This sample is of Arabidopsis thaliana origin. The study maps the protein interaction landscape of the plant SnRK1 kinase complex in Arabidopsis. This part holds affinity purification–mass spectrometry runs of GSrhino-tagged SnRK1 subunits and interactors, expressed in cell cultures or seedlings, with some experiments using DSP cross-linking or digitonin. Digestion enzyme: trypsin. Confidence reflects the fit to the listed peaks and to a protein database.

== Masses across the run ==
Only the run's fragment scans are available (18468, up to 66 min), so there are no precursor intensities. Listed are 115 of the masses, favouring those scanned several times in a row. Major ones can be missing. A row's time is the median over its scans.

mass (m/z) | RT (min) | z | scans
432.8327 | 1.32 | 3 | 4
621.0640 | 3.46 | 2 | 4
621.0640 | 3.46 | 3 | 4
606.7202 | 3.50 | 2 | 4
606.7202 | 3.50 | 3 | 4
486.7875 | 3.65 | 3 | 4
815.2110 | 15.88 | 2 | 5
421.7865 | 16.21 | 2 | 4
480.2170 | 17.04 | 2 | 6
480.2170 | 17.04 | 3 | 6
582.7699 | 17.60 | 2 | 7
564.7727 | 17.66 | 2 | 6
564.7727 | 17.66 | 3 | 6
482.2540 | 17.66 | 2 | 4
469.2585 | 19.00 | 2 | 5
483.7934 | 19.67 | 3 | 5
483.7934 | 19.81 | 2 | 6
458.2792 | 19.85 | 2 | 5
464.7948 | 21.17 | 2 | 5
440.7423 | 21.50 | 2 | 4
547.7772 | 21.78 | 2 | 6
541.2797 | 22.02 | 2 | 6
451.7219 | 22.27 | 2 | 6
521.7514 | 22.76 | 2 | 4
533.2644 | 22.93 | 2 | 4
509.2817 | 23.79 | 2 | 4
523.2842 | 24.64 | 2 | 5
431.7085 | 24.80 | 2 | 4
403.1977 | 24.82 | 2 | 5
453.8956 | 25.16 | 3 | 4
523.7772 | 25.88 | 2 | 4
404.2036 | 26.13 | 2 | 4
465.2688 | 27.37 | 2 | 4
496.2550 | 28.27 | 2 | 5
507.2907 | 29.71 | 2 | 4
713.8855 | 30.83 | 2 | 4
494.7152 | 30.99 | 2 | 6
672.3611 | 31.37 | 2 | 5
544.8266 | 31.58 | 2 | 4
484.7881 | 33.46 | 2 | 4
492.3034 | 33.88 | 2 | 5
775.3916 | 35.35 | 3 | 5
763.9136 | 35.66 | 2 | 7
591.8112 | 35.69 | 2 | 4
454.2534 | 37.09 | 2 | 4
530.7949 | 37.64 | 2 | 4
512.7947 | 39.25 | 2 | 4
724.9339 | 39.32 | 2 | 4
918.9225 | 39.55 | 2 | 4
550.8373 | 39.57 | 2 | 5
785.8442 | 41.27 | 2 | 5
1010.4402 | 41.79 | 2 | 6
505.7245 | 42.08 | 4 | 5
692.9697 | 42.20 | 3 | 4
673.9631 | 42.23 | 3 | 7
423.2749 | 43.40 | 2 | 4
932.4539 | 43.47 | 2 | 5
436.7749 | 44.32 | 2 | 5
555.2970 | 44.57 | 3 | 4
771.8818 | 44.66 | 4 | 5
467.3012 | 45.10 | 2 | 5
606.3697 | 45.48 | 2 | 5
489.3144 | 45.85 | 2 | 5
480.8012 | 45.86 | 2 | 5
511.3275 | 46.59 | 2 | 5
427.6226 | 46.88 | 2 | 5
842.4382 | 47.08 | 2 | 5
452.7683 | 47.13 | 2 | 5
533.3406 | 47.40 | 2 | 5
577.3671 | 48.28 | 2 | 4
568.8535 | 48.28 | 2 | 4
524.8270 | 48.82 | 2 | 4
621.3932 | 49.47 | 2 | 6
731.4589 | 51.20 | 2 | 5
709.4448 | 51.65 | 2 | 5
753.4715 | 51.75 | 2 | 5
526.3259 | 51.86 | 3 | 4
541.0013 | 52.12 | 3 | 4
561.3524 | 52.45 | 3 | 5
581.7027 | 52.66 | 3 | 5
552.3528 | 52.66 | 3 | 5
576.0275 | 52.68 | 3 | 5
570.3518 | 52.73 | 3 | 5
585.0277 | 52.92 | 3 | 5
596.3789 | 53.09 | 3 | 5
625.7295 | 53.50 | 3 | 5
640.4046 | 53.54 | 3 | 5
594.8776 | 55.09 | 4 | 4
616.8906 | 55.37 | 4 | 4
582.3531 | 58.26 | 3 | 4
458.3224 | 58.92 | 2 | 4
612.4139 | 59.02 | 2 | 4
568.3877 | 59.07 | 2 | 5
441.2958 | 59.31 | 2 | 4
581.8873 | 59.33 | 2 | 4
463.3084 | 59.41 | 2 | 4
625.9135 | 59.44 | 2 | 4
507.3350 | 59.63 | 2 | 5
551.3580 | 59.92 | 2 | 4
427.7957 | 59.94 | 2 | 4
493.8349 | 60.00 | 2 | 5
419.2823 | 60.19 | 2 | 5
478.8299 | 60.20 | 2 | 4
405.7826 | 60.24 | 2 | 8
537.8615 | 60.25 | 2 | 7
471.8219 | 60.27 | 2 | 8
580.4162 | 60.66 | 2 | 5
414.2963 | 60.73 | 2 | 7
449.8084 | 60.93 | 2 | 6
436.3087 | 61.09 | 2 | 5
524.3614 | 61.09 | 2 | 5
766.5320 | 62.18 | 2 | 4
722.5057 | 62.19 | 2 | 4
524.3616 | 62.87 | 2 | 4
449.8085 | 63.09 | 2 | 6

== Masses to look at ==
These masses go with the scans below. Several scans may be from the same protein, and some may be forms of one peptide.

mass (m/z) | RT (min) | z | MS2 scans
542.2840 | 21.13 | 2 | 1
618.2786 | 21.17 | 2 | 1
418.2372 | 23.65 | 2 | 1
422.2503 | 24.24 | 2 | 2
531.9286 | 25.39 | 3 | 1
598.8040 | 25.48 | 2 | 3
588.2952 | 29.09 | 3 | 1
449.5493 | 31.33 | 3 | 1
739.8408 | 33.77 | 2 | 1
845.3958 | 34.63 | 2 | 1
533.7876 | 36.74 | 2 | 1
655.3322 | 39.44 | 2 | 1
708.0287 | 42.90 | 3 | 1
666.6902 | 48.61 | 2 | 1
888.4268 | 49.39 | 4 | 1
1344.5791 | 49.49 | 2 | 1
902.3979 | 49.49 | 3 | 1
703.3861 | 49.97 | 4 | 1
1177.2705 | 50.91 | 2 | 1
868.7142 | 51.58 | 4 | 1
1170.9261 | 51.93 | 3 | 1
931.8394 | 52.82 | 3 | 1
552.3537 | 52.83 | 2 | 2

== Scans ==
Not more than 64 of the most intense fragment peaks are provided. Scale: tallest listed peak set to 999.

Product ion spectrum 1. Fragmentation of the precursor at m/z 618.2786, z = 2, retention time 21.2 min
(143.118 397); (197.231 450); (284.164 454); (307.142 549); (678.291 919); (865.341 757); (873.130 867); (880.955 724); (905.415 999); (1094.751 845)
Peak labels: y8+ 905.415; y6+ 678.291; y2+ 307.142; a2+ 143.118
Possible peptides:
* VAC(+57.02)NLNDAAC(+57.02)K (0.85)
* something unlisted (0.15)

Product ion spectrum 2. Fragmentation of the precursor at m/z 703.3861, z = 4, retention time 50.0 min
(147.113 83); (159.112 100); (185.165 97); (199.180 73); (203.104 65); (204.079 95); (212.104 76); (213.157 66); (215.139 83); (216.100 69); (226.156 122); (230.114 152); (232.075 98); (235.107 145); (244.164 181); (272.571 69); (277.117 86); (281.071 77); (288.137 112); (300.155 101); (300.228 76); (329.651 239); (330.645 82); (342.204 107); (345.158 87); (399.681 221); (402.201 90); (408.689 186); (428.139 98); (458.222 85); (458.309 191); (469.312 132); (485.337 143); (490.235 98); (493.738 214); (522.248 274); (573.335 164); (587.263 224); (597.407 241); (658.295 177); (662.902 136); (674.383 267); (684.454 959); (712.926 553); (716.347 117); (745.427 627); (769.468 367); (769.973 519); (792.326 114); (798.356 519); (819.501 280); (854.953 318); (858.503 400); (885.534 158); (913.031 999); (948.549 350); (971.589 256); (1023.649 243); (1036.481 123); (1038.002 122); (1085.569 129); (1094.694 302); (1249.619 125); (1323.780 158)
Peak labels: y17++ 913.031; y13++ 712.926; y14++ isotope 769.973; b8-H2O+ 798.356; y14++ 769.468; y18++ 948.549; y10+ 1094.694; y9+ 1023.649; y5+ 597.407; b5+ 587.263; y2+ 244.164; b6+ 658.295; y12+ 1323.780; int(AAS) 230.114; y4+ 469.312; y2-H2O+ 226.156; int(GMV) 288.137; b2+ 232.075; a2+ 204.079; b3+ 345.158; y1+ 147.113; int(AAS-H2O) 212.104
Possible peptides:
* C(+57.02)ALQNAASVAGMVLTTQAIVVDKPKPK (0.99)

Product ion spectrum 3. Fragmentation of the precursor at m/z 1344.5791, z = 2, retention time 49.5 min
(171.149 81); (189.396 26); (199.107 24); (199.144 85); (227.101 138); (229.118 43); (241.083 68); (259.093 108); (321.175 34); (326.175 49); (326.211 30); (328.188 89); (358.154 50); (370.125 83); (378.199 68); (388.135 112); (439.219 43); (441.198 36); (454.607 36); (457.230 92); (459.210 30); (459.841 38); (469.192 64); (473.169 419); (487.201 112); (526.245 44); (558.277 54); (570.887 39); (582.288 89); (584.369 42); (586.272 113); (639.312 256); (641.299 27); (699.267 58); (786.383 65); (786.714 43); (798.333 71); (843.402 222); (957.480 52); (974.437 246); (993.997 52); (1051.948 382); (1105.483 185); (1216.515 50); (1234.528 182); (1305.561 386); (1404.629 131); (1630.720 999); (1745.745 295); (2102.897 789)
Peak labels: y16+ 1630.720; y20+ 2102.897; int(PEMD) 473.169; y13+ 1305.561; y20++ 1051.948; y17+ 1745.745; y7+ 639.312; y10+ 974.437; y9+ 843.402; y11+ 1105.483; y12+ 1234.528; int(EP) 227.101; y14+ 1404.629; b5+ 586.272; int(VEEE) 487.201; int(EEE) 388.135; int(EE) 259.093; b4+ 457.230; b3+ 328.188; y6+ 582.288; b2+ 199.144; int(EEE-H2O) 370.125; a2+ 171.149; int(EE-H2O) 241.083; y4+ 378.199; y8+ 786.383; int(PEMDPE) 699.267; a5+ 558.277; y12-H2O+ 1216.515; b4-H2O+ 439.219; int(VE) 229.118; int(DPEV) 441.198; y3+ 321.175; int(EP-CO) 199.107
Possible peptides:
* VVEEEPEMDPEVAEMMGFGGFGSSK (0.99)

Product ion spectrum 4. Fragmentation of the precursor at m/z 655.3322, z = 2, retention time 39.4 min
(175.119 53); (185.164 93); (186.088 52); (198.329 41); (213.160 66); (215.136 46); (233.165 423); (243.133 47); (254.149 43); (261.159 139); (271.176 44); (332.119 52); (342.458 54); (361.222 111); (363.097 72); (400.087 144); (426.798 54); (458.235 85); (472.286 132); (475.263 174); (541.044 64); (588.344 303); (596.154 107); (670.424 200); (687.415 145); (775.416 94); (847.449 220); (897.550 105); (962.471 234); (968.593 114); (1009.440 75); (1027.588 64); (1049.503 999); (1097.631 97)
Peak labels: y9+ 1049.503; a2+ 233.165; y5+ 588.344; y8+ 962.471; y7+ 847.449; y4+ 475.263; y6+ 687.415; b2+ 261.159; y3+ 361.222; int(VI-CO) 185.164; y4-NH3+ 458.235; int(SDC(+57.02)) 363.097; int(VI) 213.160; y1+ 175.119
Possible peptides:
* LFSDC(+57.02)VINSVR (0.99)

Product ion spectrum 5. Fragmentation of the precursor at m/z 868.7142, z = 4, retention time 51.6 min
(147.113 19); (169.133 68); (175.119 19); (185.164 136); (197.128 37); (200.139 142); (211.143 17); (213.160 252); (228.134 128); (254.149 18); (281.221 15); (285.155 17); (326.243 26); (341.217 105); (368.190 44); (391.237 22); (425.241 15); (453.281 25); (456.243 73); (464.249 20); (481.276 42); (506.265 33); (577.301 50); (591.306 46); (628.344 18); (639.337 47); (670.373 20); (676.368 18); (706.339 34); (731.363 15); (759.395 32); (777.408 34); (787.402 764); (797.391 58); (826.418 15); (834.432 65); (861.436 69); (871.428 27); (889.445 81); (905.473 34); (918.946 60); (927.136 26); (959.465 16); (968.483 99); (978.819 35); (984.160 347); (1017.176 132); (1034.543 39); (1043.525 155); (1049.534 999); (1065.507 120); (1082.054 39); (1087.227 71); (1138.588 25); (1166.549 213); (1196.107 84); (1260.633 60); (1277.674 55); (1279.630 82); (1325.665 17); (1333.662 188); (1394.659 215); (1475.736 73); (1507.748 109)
Peak labels: y29+++ 1049.534; y29++++ 787.402; y27+++ 984.160; b2+ 213.160; y24++ 1333.662; int(NI-CO) 200.139; a2+ 185.164; y28+++ 1017.176; int(NI) 228.134; int(LQV) 341.217; y18++ 968.483; y22++ 1196.107; y24+++ 889.445; y27++ 1475.736; int(DLQV) 456.243; y30+++ 1087.227; y16++ 861.436; int(PV-CO) 169.133; y7+ 834.432; y17++ 918.946; y12-NH3+ 1260.633; y15++ 797.391; y12+ 1277.674; y12++ 639.337; y5+ 591.306; int(PVGN) 368.190; int(PVGNI) 481.276; y20++ 1082.054; y9+ 1034.543; int(PV) 197.128; y6+ 706.339; y21+++ 759.395; y25+++ 927.136; b3+ 326.243; y21++ 1138.588; y1+ 175.119; int(PVG) 254.149; int(PVGNIF) 628.344; int(GNI) 285.155; int(IP) 211.143; y18-H2O++ 959.465; y14-H2O++ 731.363
Possible peptides:
* LVIPVGNIFQDLQVVDKNSDGSVSIKDETSVR (0.99)

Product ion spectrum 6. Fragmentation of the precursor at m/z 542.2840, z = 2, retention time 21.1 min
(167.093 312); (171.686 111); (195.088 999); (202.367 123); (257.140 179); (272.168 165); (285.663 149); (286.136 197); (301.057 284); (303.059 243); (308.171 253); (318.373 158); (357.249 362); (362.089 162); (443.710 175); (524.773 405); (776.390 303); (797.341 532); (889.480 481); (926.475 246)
Peak labels: b2+ 195.088; y8+ 889.480; y3+ 357.249; a2+ 167.093; y7+ 776.390; b3+ 308.171
Possible peptides:
* GHLSTAC(+57.02)PIK (0.90)

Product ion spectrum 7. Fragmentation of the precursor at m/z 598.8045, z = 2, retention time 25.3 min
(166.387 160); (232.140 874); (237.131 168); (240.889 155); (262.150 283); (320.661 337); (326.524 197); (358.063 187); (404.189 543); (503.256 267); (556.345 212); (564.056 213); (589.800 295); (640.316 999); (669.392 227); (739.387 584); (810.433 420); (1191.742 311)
Peak labels: y6+ 640.316; y2+ 232.140; y7+ 739.387; y4+ 404.189; y6++ 320.661; parent-H2O++ 589.800; y5+ 503.256
Possible peptides:
* EGSLAVHVGDGR (0.99)

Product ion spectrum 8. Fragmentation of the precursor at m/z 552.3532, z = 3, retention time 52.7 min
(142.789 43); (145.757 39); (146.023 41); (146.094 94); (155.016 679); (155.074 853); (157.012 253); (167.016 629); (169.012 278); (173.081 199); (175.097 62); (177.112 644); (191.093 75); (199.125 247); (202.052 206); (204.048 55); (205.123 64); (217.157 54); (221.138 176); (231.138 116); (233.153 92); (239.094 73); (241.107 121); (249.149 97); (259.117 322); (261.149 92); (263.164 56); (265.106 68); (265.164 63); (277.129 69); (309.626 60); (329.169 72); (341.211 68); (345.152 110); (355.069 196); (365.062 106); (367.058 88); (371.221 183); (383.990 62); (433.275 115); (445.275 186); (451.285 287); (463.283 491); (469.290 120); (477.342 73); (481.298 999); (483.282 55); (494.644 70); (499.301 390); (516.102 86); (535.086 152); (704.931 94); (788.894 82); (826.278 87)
Peak labels: -
Possible peptides: no reliable match

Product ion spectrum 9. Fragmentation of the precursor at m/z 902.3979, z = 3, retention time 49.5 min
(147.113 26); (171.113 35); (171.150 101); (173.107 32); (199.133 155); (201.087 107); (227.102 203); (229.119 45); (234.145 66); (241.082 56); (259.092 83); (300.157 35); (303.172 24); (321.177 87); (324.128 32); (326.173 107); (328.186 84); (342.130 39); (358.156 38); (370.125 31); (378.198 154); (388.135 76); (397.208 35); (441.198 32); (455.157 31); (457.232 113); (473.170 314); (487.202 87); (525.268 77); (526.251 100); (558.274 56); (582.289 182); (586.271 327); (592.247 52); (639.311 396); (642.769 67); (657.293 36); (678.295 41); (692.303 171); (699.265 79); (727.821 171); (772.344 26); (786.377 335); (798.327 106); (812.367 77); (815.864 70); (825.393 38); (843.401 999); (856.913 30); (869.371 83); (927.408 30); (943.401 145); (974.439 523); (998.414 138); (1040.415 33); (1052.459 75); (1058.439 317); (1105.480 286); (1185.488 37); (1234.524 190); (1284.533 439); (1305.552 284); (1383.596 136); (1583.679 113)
Peak labels: y9+ 843.401; y10+ 974.439; b11+ 1284.533; y7+ 639.311; y8+ 786.377; b5+ 586.271; b9+ 1058.439; int(PEMD) 473.170; int(EP) 227.102; y6+ 582.289; y4+ 378.198; b8+ 943.401; b12+ 1383.596; b14+ 1583.679; b4+ 457.232; int(PEV) 326.173; int(AE) 201.087; a2+ 171.150; int(PEVAE) 526.251; int(VEEE) 487.202; y3+ 321.177; b3+ 328.186; int(EE) 259.092; int(PEMDPE) 699.265; y5+ 525.268; b7+ 812.367; int(EEE) 388.135; y2+ 234.145; a5+ 558.274; int(EE-H2O) 241.082; int(VE) 229.119; int(DPE) 342.130; y9-H2O+ 825.393; int(PEVA) 397.208; int(EVA) 300.157; int(VA) 171.113; b9-H2O+ 1040.415; int(DPEV) 441.198; int(EEE-H2O) 370.125; y1+ 147.113
Possible peptides:
* VVEEEPEMDPEVAEM(+15.99)MGFGGFGSSK selected as M+1 (0.55)
* VVEEEPEM(+15.99)DPEVAEMMGFGGFGSSK selected as M+1 (0.30)
* something unlisted (0.15)

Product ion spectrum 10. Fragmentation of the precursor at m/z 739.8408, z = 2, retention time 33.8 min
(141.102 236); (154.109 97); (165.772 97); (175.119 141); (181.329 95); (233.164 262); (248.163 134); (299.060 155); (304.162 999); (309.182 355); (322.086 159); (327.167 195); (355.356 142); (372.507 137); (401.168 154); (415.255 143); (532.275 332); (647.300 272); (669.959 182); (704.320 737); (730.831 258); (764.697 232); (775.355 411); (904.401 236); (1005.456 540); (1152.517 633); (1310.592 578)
Peak labels: y2+ 304.162; b7+ 704.320; y9+ 1152.517; y11+ 1310.592; y8+ 1005.456; y6+ 775.355; y4+ 532.275; y5+ 647.300; parent-H2O++ 730.831; a2+ 141.102; y7+ 904.401; b4+ 327.167; y1+ 175.119
Possible peptides:
* APGTFTEQDLDER (0.99)

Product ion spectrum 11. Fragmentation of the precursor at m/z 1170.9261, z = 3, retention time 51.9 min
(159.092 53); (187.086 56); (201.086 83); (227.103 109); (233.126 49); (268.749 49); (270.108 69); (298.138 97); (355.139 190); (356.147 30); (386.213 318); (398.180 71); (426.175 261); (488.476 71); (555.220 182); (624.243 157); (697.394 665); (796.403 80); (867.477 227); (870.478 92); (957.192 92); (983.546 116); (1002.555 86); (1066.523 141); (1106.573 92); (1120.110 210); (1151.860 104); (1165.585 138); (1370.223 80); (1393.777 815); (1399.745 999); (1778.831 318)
Peak labels: y27++ 1399.745; y13+ 1393.777; y13++ 697.394; y4+ 386.213; b18+ 1778.831; b4+ 426.175; y22++ 1120.110; b3+ 355.139; b5+ 555.220; b6-H2O+ 624.243; int(PE) 227.103; int(APE) 298.138; y8+ 870.478; int(AE) 201.086; a4+ 398.180; immonium W 159.092
Possible peptides:
* (-17.03)-QGWAESAPYDAIHVGAAAPEIPEALIDQLKPGGR (0.90)

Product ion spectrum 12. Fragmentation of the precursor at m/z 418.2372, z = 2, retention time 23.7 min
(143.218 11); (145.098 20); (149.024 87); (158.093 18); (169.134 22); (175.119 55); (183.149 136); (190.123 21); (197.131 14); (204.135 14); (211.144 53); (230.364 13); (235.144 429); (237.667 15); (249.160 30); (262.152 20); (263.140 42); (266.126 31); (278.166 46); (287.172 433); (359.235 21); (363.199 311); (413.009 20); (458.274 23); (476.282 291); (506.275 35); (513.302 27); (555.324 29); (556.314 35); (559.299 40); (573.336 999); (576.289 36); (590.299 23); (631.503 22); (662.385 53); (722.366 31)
Peak labels: y5+ 573.336; y5++ 287.172; a2+ 235.144; y3+ 363.199; y4+ 476.282; int(PL-CO) 183.149; y1+ 175.119; int(PL) 211.144; y5-H2O++ 278.166; b2+ 263.140; b5-H2O+ 556.314; y5-H2O+ 555.324; y4-H2O+ 458.274; int(VP-CO) 169.134; y2+ 262.152; y1-NH3+ 158.093; int(VP) 197.131
Possible peptides:
* YVPLTSR (0.99)

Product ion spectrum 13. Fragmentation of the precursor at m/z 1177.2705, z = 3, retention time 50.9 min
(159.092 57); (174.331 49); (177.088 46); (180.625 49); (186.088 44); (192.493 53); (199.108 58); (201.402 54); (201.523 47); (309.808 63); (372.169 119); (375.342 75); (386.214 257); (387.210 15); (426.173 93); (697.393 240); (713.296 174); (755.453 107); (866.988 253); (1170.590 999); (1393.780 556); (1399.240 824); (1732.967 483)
Peak labels: parent-H2O+++ 1170.590; y13+ 1393.780; y16+ 1732.967; y4+ 386.214; y16++ 866.988; y13++ 697.393; b7-NH3+ 713.296; b3+ 372.169; y7+ 755.453; b4-NH3+ 426.173; immonium W 159.092; b2+ 186.088
Possible peptides:
* QGWAESAPYDAIHVGAAAPEIPEALIDQLKPGGR selected as M+2 (0.60)
* something unlisted (0.40)

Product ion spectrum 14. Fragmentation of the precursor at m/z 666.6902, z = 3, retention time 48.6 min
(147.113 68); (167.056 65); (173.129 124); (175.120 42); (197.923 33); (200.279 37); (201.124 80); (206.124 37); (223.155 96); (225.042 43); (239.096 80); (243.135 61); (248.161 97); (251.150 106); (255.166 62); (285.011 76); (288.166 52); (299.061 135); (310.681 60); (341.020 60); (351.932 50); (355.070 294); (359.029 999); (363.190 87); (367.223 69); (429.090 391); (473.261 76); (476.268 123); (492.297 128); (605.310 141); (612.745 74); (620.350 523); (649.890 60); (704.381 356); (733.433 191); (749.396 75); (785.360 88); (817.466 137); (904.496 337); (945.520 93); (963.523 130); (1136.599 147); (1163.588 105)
Peak labels: b5+ 620.350; y6+ 704.381; y8+ 904.496; b6+ 733.433; y10+ 1136.599; y5+ 605.310; y7+ 817.466; b8+ 963.523; b4+ 492.297; int(SI-CO) 173.129; y4+ 476.268; b2+ 251.150; b10-H2O+ 1163.588; y2+ 248.161; a2+ 223.155; b8-H2O+ 945.520; y3+ 363.190; int(SI) 201.124; b8-H2O++ 473.261; b6++ 367.223; y1+ 147.113; int(LE) 243.135; b5++ 310.681
Possible peptides:
* HILQQLETMSIVELDTK (0.99)

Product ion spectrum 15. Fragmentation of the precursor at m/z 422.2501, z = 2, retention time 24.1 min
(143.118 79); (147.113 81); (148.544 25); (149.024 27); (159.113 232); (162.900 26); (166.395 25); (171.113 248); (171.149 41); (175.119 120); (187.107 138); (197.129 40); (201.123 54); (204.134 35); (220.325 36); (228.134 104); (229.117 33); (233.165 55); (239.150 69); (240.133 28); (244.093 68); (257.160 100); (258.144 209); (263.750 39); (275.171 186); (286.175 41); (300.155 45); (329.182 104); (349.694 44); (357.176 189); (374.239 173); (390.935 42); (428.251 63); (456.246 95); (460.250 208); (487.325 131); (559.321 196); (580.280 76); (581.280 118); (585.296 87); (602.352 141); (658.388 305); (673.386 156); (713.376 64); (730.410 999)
Peak labels: y7+ 730.410; b2+ 171.113; y2-NH3+ 258.144; b4+ 357.176; y2+ 275.171; y3+ 374.239; y6+ 673.386; y5+ 602.352; y4+ 487.325; a4+ 329.182; int(VQ) 228.134; y2-H2O+ 257.160; int(DIVQ) 456.246; y1+ 147.113; a2+ 143.118; int(GAD) 244.093; y7-NH3+ 713.376; int(DI-CO) 201.123; int(ADI) 300.155; int(DI) 229.117
Possible peptides:
* LGADIVQK (0.99)

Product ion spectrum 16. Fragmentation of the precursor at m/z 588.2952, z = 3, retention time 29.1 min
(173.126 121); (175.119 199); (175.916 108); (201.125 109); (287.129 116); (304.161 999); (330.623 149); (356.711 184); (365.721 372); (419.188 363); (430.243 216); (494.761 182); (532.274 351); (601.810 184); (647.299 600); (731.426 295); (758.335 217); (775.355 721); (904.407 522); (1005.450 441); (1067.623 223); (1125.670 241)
Against scan 10, this peptide measures about 284.20 Da heavier. Shared peaks include scan 10's y1+, y2+, y4+, y5+, y6+, y7+ and y8+.
Peak labels: y2+ 304.161; y6+ 775.355; y5+ 647.299; y7+ 904.407; y8+ 1005.450; y3+ 419.188; y4+ 532.274; y6-NH3+ 758.335; b8++ 430.243; y1+ 175.119; b9++ 494.761; y2-NH3+ 287.129
Possible peptides:
* RKAPGTFTEQDLDER (0.99)

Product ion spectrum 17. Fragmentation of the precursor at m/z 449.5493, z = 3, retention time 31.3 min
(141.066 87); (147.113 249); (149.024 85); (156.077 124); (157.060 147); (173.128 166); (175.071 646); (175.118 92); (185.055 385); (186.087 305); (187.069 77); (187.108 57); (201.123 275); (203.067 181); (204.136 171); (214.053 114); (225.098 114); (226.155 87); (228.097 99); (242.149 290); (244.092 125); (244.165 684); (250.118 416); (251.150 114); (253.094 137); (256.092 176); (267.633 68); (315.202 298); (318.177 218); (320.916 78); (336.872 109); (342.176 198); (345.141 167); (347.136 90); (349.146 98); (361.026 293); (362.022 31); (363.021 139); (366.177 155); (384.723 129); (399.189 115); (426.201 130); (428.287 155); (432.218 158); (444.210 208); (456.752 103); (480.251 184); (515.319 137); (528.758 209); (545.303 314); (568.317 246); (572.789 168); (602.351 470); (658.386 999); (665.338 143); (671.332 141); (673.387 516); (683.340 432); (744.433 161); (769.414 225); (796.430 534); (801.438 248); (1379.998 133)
Peak labels: a2+ 175.071; y7+ 796.430; y6+ 683.340; b2-H2O+ 185.055; y1+ 147.113; y5+ 568.317; y3+ 318.177; y9-NH3++ 528.758; y6++ 342.176; y8++ 480.251; b2+ 203.067; b3-H2O+ 256.092; y2+ 204.136; y10++ 572.789; int(LDH) 366.177; y6-H2O+ 665.338; y2-NH3+ 187.108
Possible peptides:
* DSANYLDHINGK (0.99)
Probably co-isolated: VTGGEVGAASSLAPK/3 at m/z 448.58, with b2+ 201.123; y2+ 244.165; y3+ 315.202; y4+ 428.287; b5+ 444.210; y5+ 515.319; y6+ 602.351; b8+ 671.332; y7+ 673.387

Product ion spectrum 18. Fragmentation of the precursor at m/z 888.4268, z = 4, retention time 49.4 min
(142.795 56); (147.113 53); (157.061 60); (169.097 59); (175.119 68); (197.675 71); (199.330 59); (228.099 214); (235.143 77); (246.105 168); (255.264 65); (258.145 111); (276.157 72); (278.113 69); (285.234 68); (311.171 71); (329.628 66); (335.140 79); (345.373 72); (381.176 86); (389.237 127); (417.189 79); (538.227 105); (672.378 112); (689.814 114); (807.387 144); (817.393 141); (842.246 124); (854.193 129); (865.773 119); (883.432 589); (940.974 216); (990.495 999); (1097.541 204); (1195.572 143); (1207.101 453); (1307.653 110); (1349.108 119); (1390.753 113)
Peak labels: y17++ 990.495; y15++ 883.432; y21++ 1207.101; b3-H2O+ 228.099; b3+ 246.105; y3+ 389.237; y2-H2O+ 258.145; y2+ 276.157; int(YN) 278.113; b2-H2O+ 157.061; int(AP) 169.097; y1+ 147.113
Possible peptides:
* SSAYVDSPMSIGYNVTISAPHMHAMC(+57.02)LQLLEK (0.60)
* something unlisted (0.40)

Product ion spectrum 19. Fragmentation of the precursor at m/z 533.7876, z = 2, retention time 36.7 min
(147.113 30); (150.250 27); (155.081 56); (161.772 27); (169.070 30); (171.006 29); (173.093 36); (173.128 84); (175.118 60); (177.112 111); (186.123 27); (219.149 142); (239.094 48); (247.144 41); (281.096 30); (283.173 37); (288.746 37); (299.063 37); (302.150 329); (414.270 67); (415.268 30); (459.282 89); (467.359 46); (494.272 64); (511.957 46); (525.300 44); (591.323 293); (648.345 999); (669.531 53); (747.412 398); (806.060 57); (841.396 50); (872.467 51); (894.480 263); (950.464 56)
Peak labels: y6+ 648.345; y7+ 747.412; b3-H2O+ 302.150; y5+ 591.323; y8+ 894.480; int(FV-CO) 219.149; y4+ 494.272; y1+ 175.118; b2-H2O+ 155.081; int(FV) 247.144; b2+ 173.093
Possible peptides:
* ATFVGPAFTR (0.99)

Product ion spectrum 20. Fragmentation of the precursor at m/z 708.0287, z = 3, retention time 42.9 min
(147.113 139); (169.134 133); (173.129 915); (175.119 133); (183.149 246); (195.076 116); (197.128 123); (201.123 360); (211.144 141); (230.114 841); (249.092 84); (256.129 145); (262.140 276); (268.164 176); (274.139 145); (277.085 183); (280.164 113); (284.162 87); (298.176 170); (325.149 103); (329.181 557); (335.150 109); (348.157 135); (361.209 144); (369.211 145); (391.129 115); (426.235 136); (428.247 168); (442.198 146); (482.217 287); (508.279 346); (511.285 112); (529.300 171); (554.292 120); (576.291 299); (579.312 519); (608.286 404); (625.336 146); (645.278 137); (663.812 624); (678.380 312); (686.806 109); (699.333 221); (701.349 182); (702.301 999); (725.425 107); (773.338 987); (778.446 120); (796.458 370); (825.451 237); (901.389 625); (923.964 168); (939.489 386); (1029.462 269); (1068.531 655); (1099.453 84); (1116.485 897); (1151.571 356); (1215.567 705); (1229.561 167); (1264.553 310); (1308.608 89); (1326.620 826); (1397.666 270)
Peak labels: y5+ 702.301; y6+ 773.338; y9+ 1116.485; b2+ 230.114; y11+ 1326.620; y7+ 901.389; y11++ 663.812; b3+ 329.181; b8+ 796.458; y3+ 482.217; y12+ 1397.666; y8+ 1029.462; int(PL-CO) 183.149; y12++ 699.333; int(PVA) 268.164; b5+ 529.300; int(VTP) 298.176; b4+ 428.247; y10+ 1229.561; int(TPVA) 369.211; int(PL) 211.144; y4+ 645.278; int(PLSQ) 426.235; int(PV-CO) 169.134; y1+ 175.119; int(PV) 197.128; int(PLSQQ) 554.292; b8-H2O+ 778.446; int(VTP-H2O) 280.164; b5-H2O+ 511.285; y2+ 335.150; b7+ 725.425; y11-H2O+ 1308.608; y9-NH3+ 1099.453
Possible peptides:
* TQVVTPVAPLSQQAGYFC(+57.02)R (0.99)
Probably co-isolated: TVM(+15.99)ENFVAFVDK/2 at m/z 708.35, with y1+ 147.113; b2+ 201.123; y2+ 262.140; b3+ 348.157; y3+ 361.209; y4+ 508.279; y5+ 579.312; y6+ 678.380; y7+ 825.451; y8+ 939.489; y9+ 1068.531; y10+ 1215.567

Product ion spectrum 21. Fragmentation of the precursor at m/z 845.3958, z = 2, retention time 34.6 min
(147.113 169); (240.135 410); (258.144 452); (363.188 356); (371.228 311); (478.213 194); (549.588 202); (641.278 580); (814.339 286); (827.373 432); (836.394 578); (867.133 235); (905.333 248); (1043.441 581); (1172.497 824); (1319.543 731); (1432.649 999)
Peak labels: y12+ 1432.649; y10+ 1172.497; y11+ 1319.543; y9+ 1043.441; y5+ 641.278; parent-H2O++ 836.394; b2+ 258.144; y7+ 827.373; b2-H2O+ 240.135; y3+ 363.188; b3+ 371.228; y4+ 478.213; y1+ 147.113
Possible peptides:
* KELFETDSVYDSEK (0.95)

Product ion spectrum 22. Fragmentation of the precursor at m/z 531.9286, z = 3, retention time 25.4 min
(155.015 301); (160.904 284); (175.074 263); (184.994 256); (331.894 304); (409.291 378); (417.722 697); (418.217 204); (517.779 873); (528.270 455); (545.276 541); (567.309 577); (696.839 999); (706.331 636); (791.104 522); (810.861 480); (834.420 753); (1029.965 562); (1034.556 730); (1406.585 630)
Against scan 5, this peptide measures about 1878.06 Da lighter. Recurring here: scan 5's y6+, y7+ and y9+.
Peak labels: y13++ 696.839; y9++ 517.779; y7+ 834.420; y9+ 1034.556; y7++ 417.722; y6+ 706.331; y10++ 567.309
Possible peptides:
* NSDGSVSIKDETSVR (0.90)

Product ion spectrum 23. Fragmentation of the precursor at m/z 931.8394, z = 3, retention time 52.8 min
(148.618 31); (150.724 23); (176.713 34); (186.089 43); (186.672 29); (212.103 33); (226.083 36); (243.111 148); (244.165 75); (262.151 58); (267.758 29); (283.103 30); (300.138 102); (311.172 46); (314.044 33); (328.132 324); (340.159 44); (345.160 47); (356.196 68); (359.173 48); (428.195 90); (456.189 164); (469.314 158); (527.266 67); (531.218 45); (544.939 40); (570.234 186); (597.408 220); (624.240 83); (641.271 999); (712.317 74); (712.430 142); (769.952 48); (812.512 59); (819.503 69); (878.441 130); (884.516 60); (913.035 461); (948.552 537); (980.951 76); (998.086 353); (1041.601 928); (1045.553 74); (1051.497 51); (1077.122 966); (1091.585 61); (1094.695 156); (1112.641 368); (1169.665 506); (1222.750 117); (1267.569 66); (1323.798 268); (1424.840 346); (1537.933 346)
Compared with scan 2, the neutral mass is about 17.02 Da lighter. Recurring here: that scan's y2+, y4+, y5+, y10+, y12+, y17++ and y18++. Moved by the same mass: scan 2's b3+ to 328.132, b5+ to 570.234, b6+ to 641.271.
Peak labels: b6+ 641.271; y21++ 1077.122; y20++ 1041.601; y18++ 948.552; y23++ 1169.665; y17++ 913.035; y22++ 1112.641; y19++ 998.086; y13+ 1424.840; y14+ 1537.933; b3+ 328.132; y12+ 1323.798; y5+ 597.408; b5+ 570.234; b4+ 456.189; y4+ 469.314; y10+ 1094.695; int(QN) 243.111; y6+ 712.430; y11+ 1222.750; a3+ 300.138; a4+ 428.195; b6-NH3+ 624.240; y2+ 244.165; y16++ 884.516; int(VAGM) 359.173; int(NA) 186.089
Possible peptides:
* C(+39.99)ALQNAASVAGMVLTTQAIVVDKPKPK (0.70)
* something unlisted (0.30)

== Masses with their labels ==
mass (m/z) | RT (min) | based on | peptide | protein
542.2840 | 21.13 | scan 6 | GHLSTAC(+57.02)PIK | PHIP1
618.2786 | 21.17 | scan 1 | VAC(+57.02)NLNDAAC(+57.02)K | FKBP62
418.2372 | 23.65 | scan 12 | YVPLTSR | PIMT1 (or a close relative)
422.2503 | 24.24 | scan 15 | LGADIVQK | CPN60A1
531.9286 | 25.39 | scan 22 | NSDGSVSIKDETSVR | PIMT1
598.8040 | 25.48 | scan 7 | EGSLAVHVGDGR | PIMT1
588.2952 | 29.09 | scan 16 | RKAPGTFTEQDLDER | U1-type domain-containing protein (A0A384LKV1)
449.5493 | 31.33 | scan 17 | DSANYLDHINGK | U1-type domain-containing protein (A0A384LKV1)
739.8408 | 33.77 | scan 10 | APGTFTEQDLDER | U1-type domain-containing protein (A0A384LKV1)
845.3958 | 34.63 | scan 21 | KELFETDSVYDSEK | CPN60A1
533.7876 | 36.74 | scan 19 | ATFVGPAFTR | Ribosome biogenesis protein NSA2 homolog (A0A178URX6)
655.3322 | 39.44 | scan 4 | LFSDC(+57.02)VINSVR | PHIP1
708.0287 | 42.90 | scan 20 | TQVVTPVAPLSQQAGYFC(+57.02)R | U1-type domain-containing protein (A0A384LKV1)
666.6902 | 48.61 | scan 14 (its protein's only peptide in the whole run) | HILQQLETMSIVELDTK | RPS19B (rests on one peptide)
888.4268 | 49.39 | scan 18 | SSAYVDSPMSIGYNVTISAPHMHAMC(+57.02)LQLLEK (uncertain) | PIMT1, if the peptide is right
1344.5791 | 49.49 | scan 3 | VVEEEPEMDPEVAEMMGFGGFGSSK | U1-type domain-containing protein (A0A384LKV1)
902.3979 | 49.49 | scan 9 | VVEEEPEMDPEVAEM(+15.99)MGFGGFGSSK selected as M+1 (site uncertain) | U1-type domain-containing protein (A0A384LKV1)
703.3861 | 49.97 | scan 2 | C(+57.02)ALQNAASVAGMVLTTQAIVVDKPKPK | CPN60A1
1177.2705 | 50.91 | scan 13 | QGWAESAPYDAIHVGAAAPEIPEALIDQLKPGGR selected as M+2 (uncertain) | a variant or close relative of PIMT1, if the peptide is right
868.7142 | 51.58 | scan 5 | LVIPVGNIFQDLQVVDKNSDGSVSIKDETSVR | PIMT1
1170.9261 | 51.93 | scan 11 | (-17.03)-QGWAESAPYDAIHVGAAAPEIPEALIDQLKPGGR | a variant or close relative of PIMT1
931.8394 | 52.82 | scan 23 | C(+39.99)ALQNAASVAGMVLTTQAIVVDKPKPK (uncertain) | CPN60A1, if the peptide is right
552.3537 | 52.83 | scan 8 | probably a PEG-type polymer or detergent, in a series 44.026 Da apart in neutral mass | -

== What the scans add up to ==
- Scans 2, 15 and 21: 3 peptides of Chaperonin 60 subunit alpha 1, chloroplastic (CPN60A1, P21238). These scans cover residues 395-408, 484-491 and 548-574 of its 586 residues. Scan 23 may belong here too.
- Scans 3, 9, 10, 16, 17 and 20: 5 peptides of U1-type domain-containing protein (At3g05760, A0A384LKV1). These scans cover residues 68-86, 94-105, 135-149 and 176-200 of its 202 residues.
- Scans 4 and 6: 2 peptides of Phragmoplastin interacting protein 1 (PHIP1, Q9M3B8). These scans cover residues 281-291 and 404-413 of its 597 residues.
- Scans 5, 7, 11, 12 and 22: 5 peptides of Protein-L-isoaspartate O-methyltransferase 1 (PIMT1, Q42539) or of its close relatives. Scans 13 and 18 may belong here too.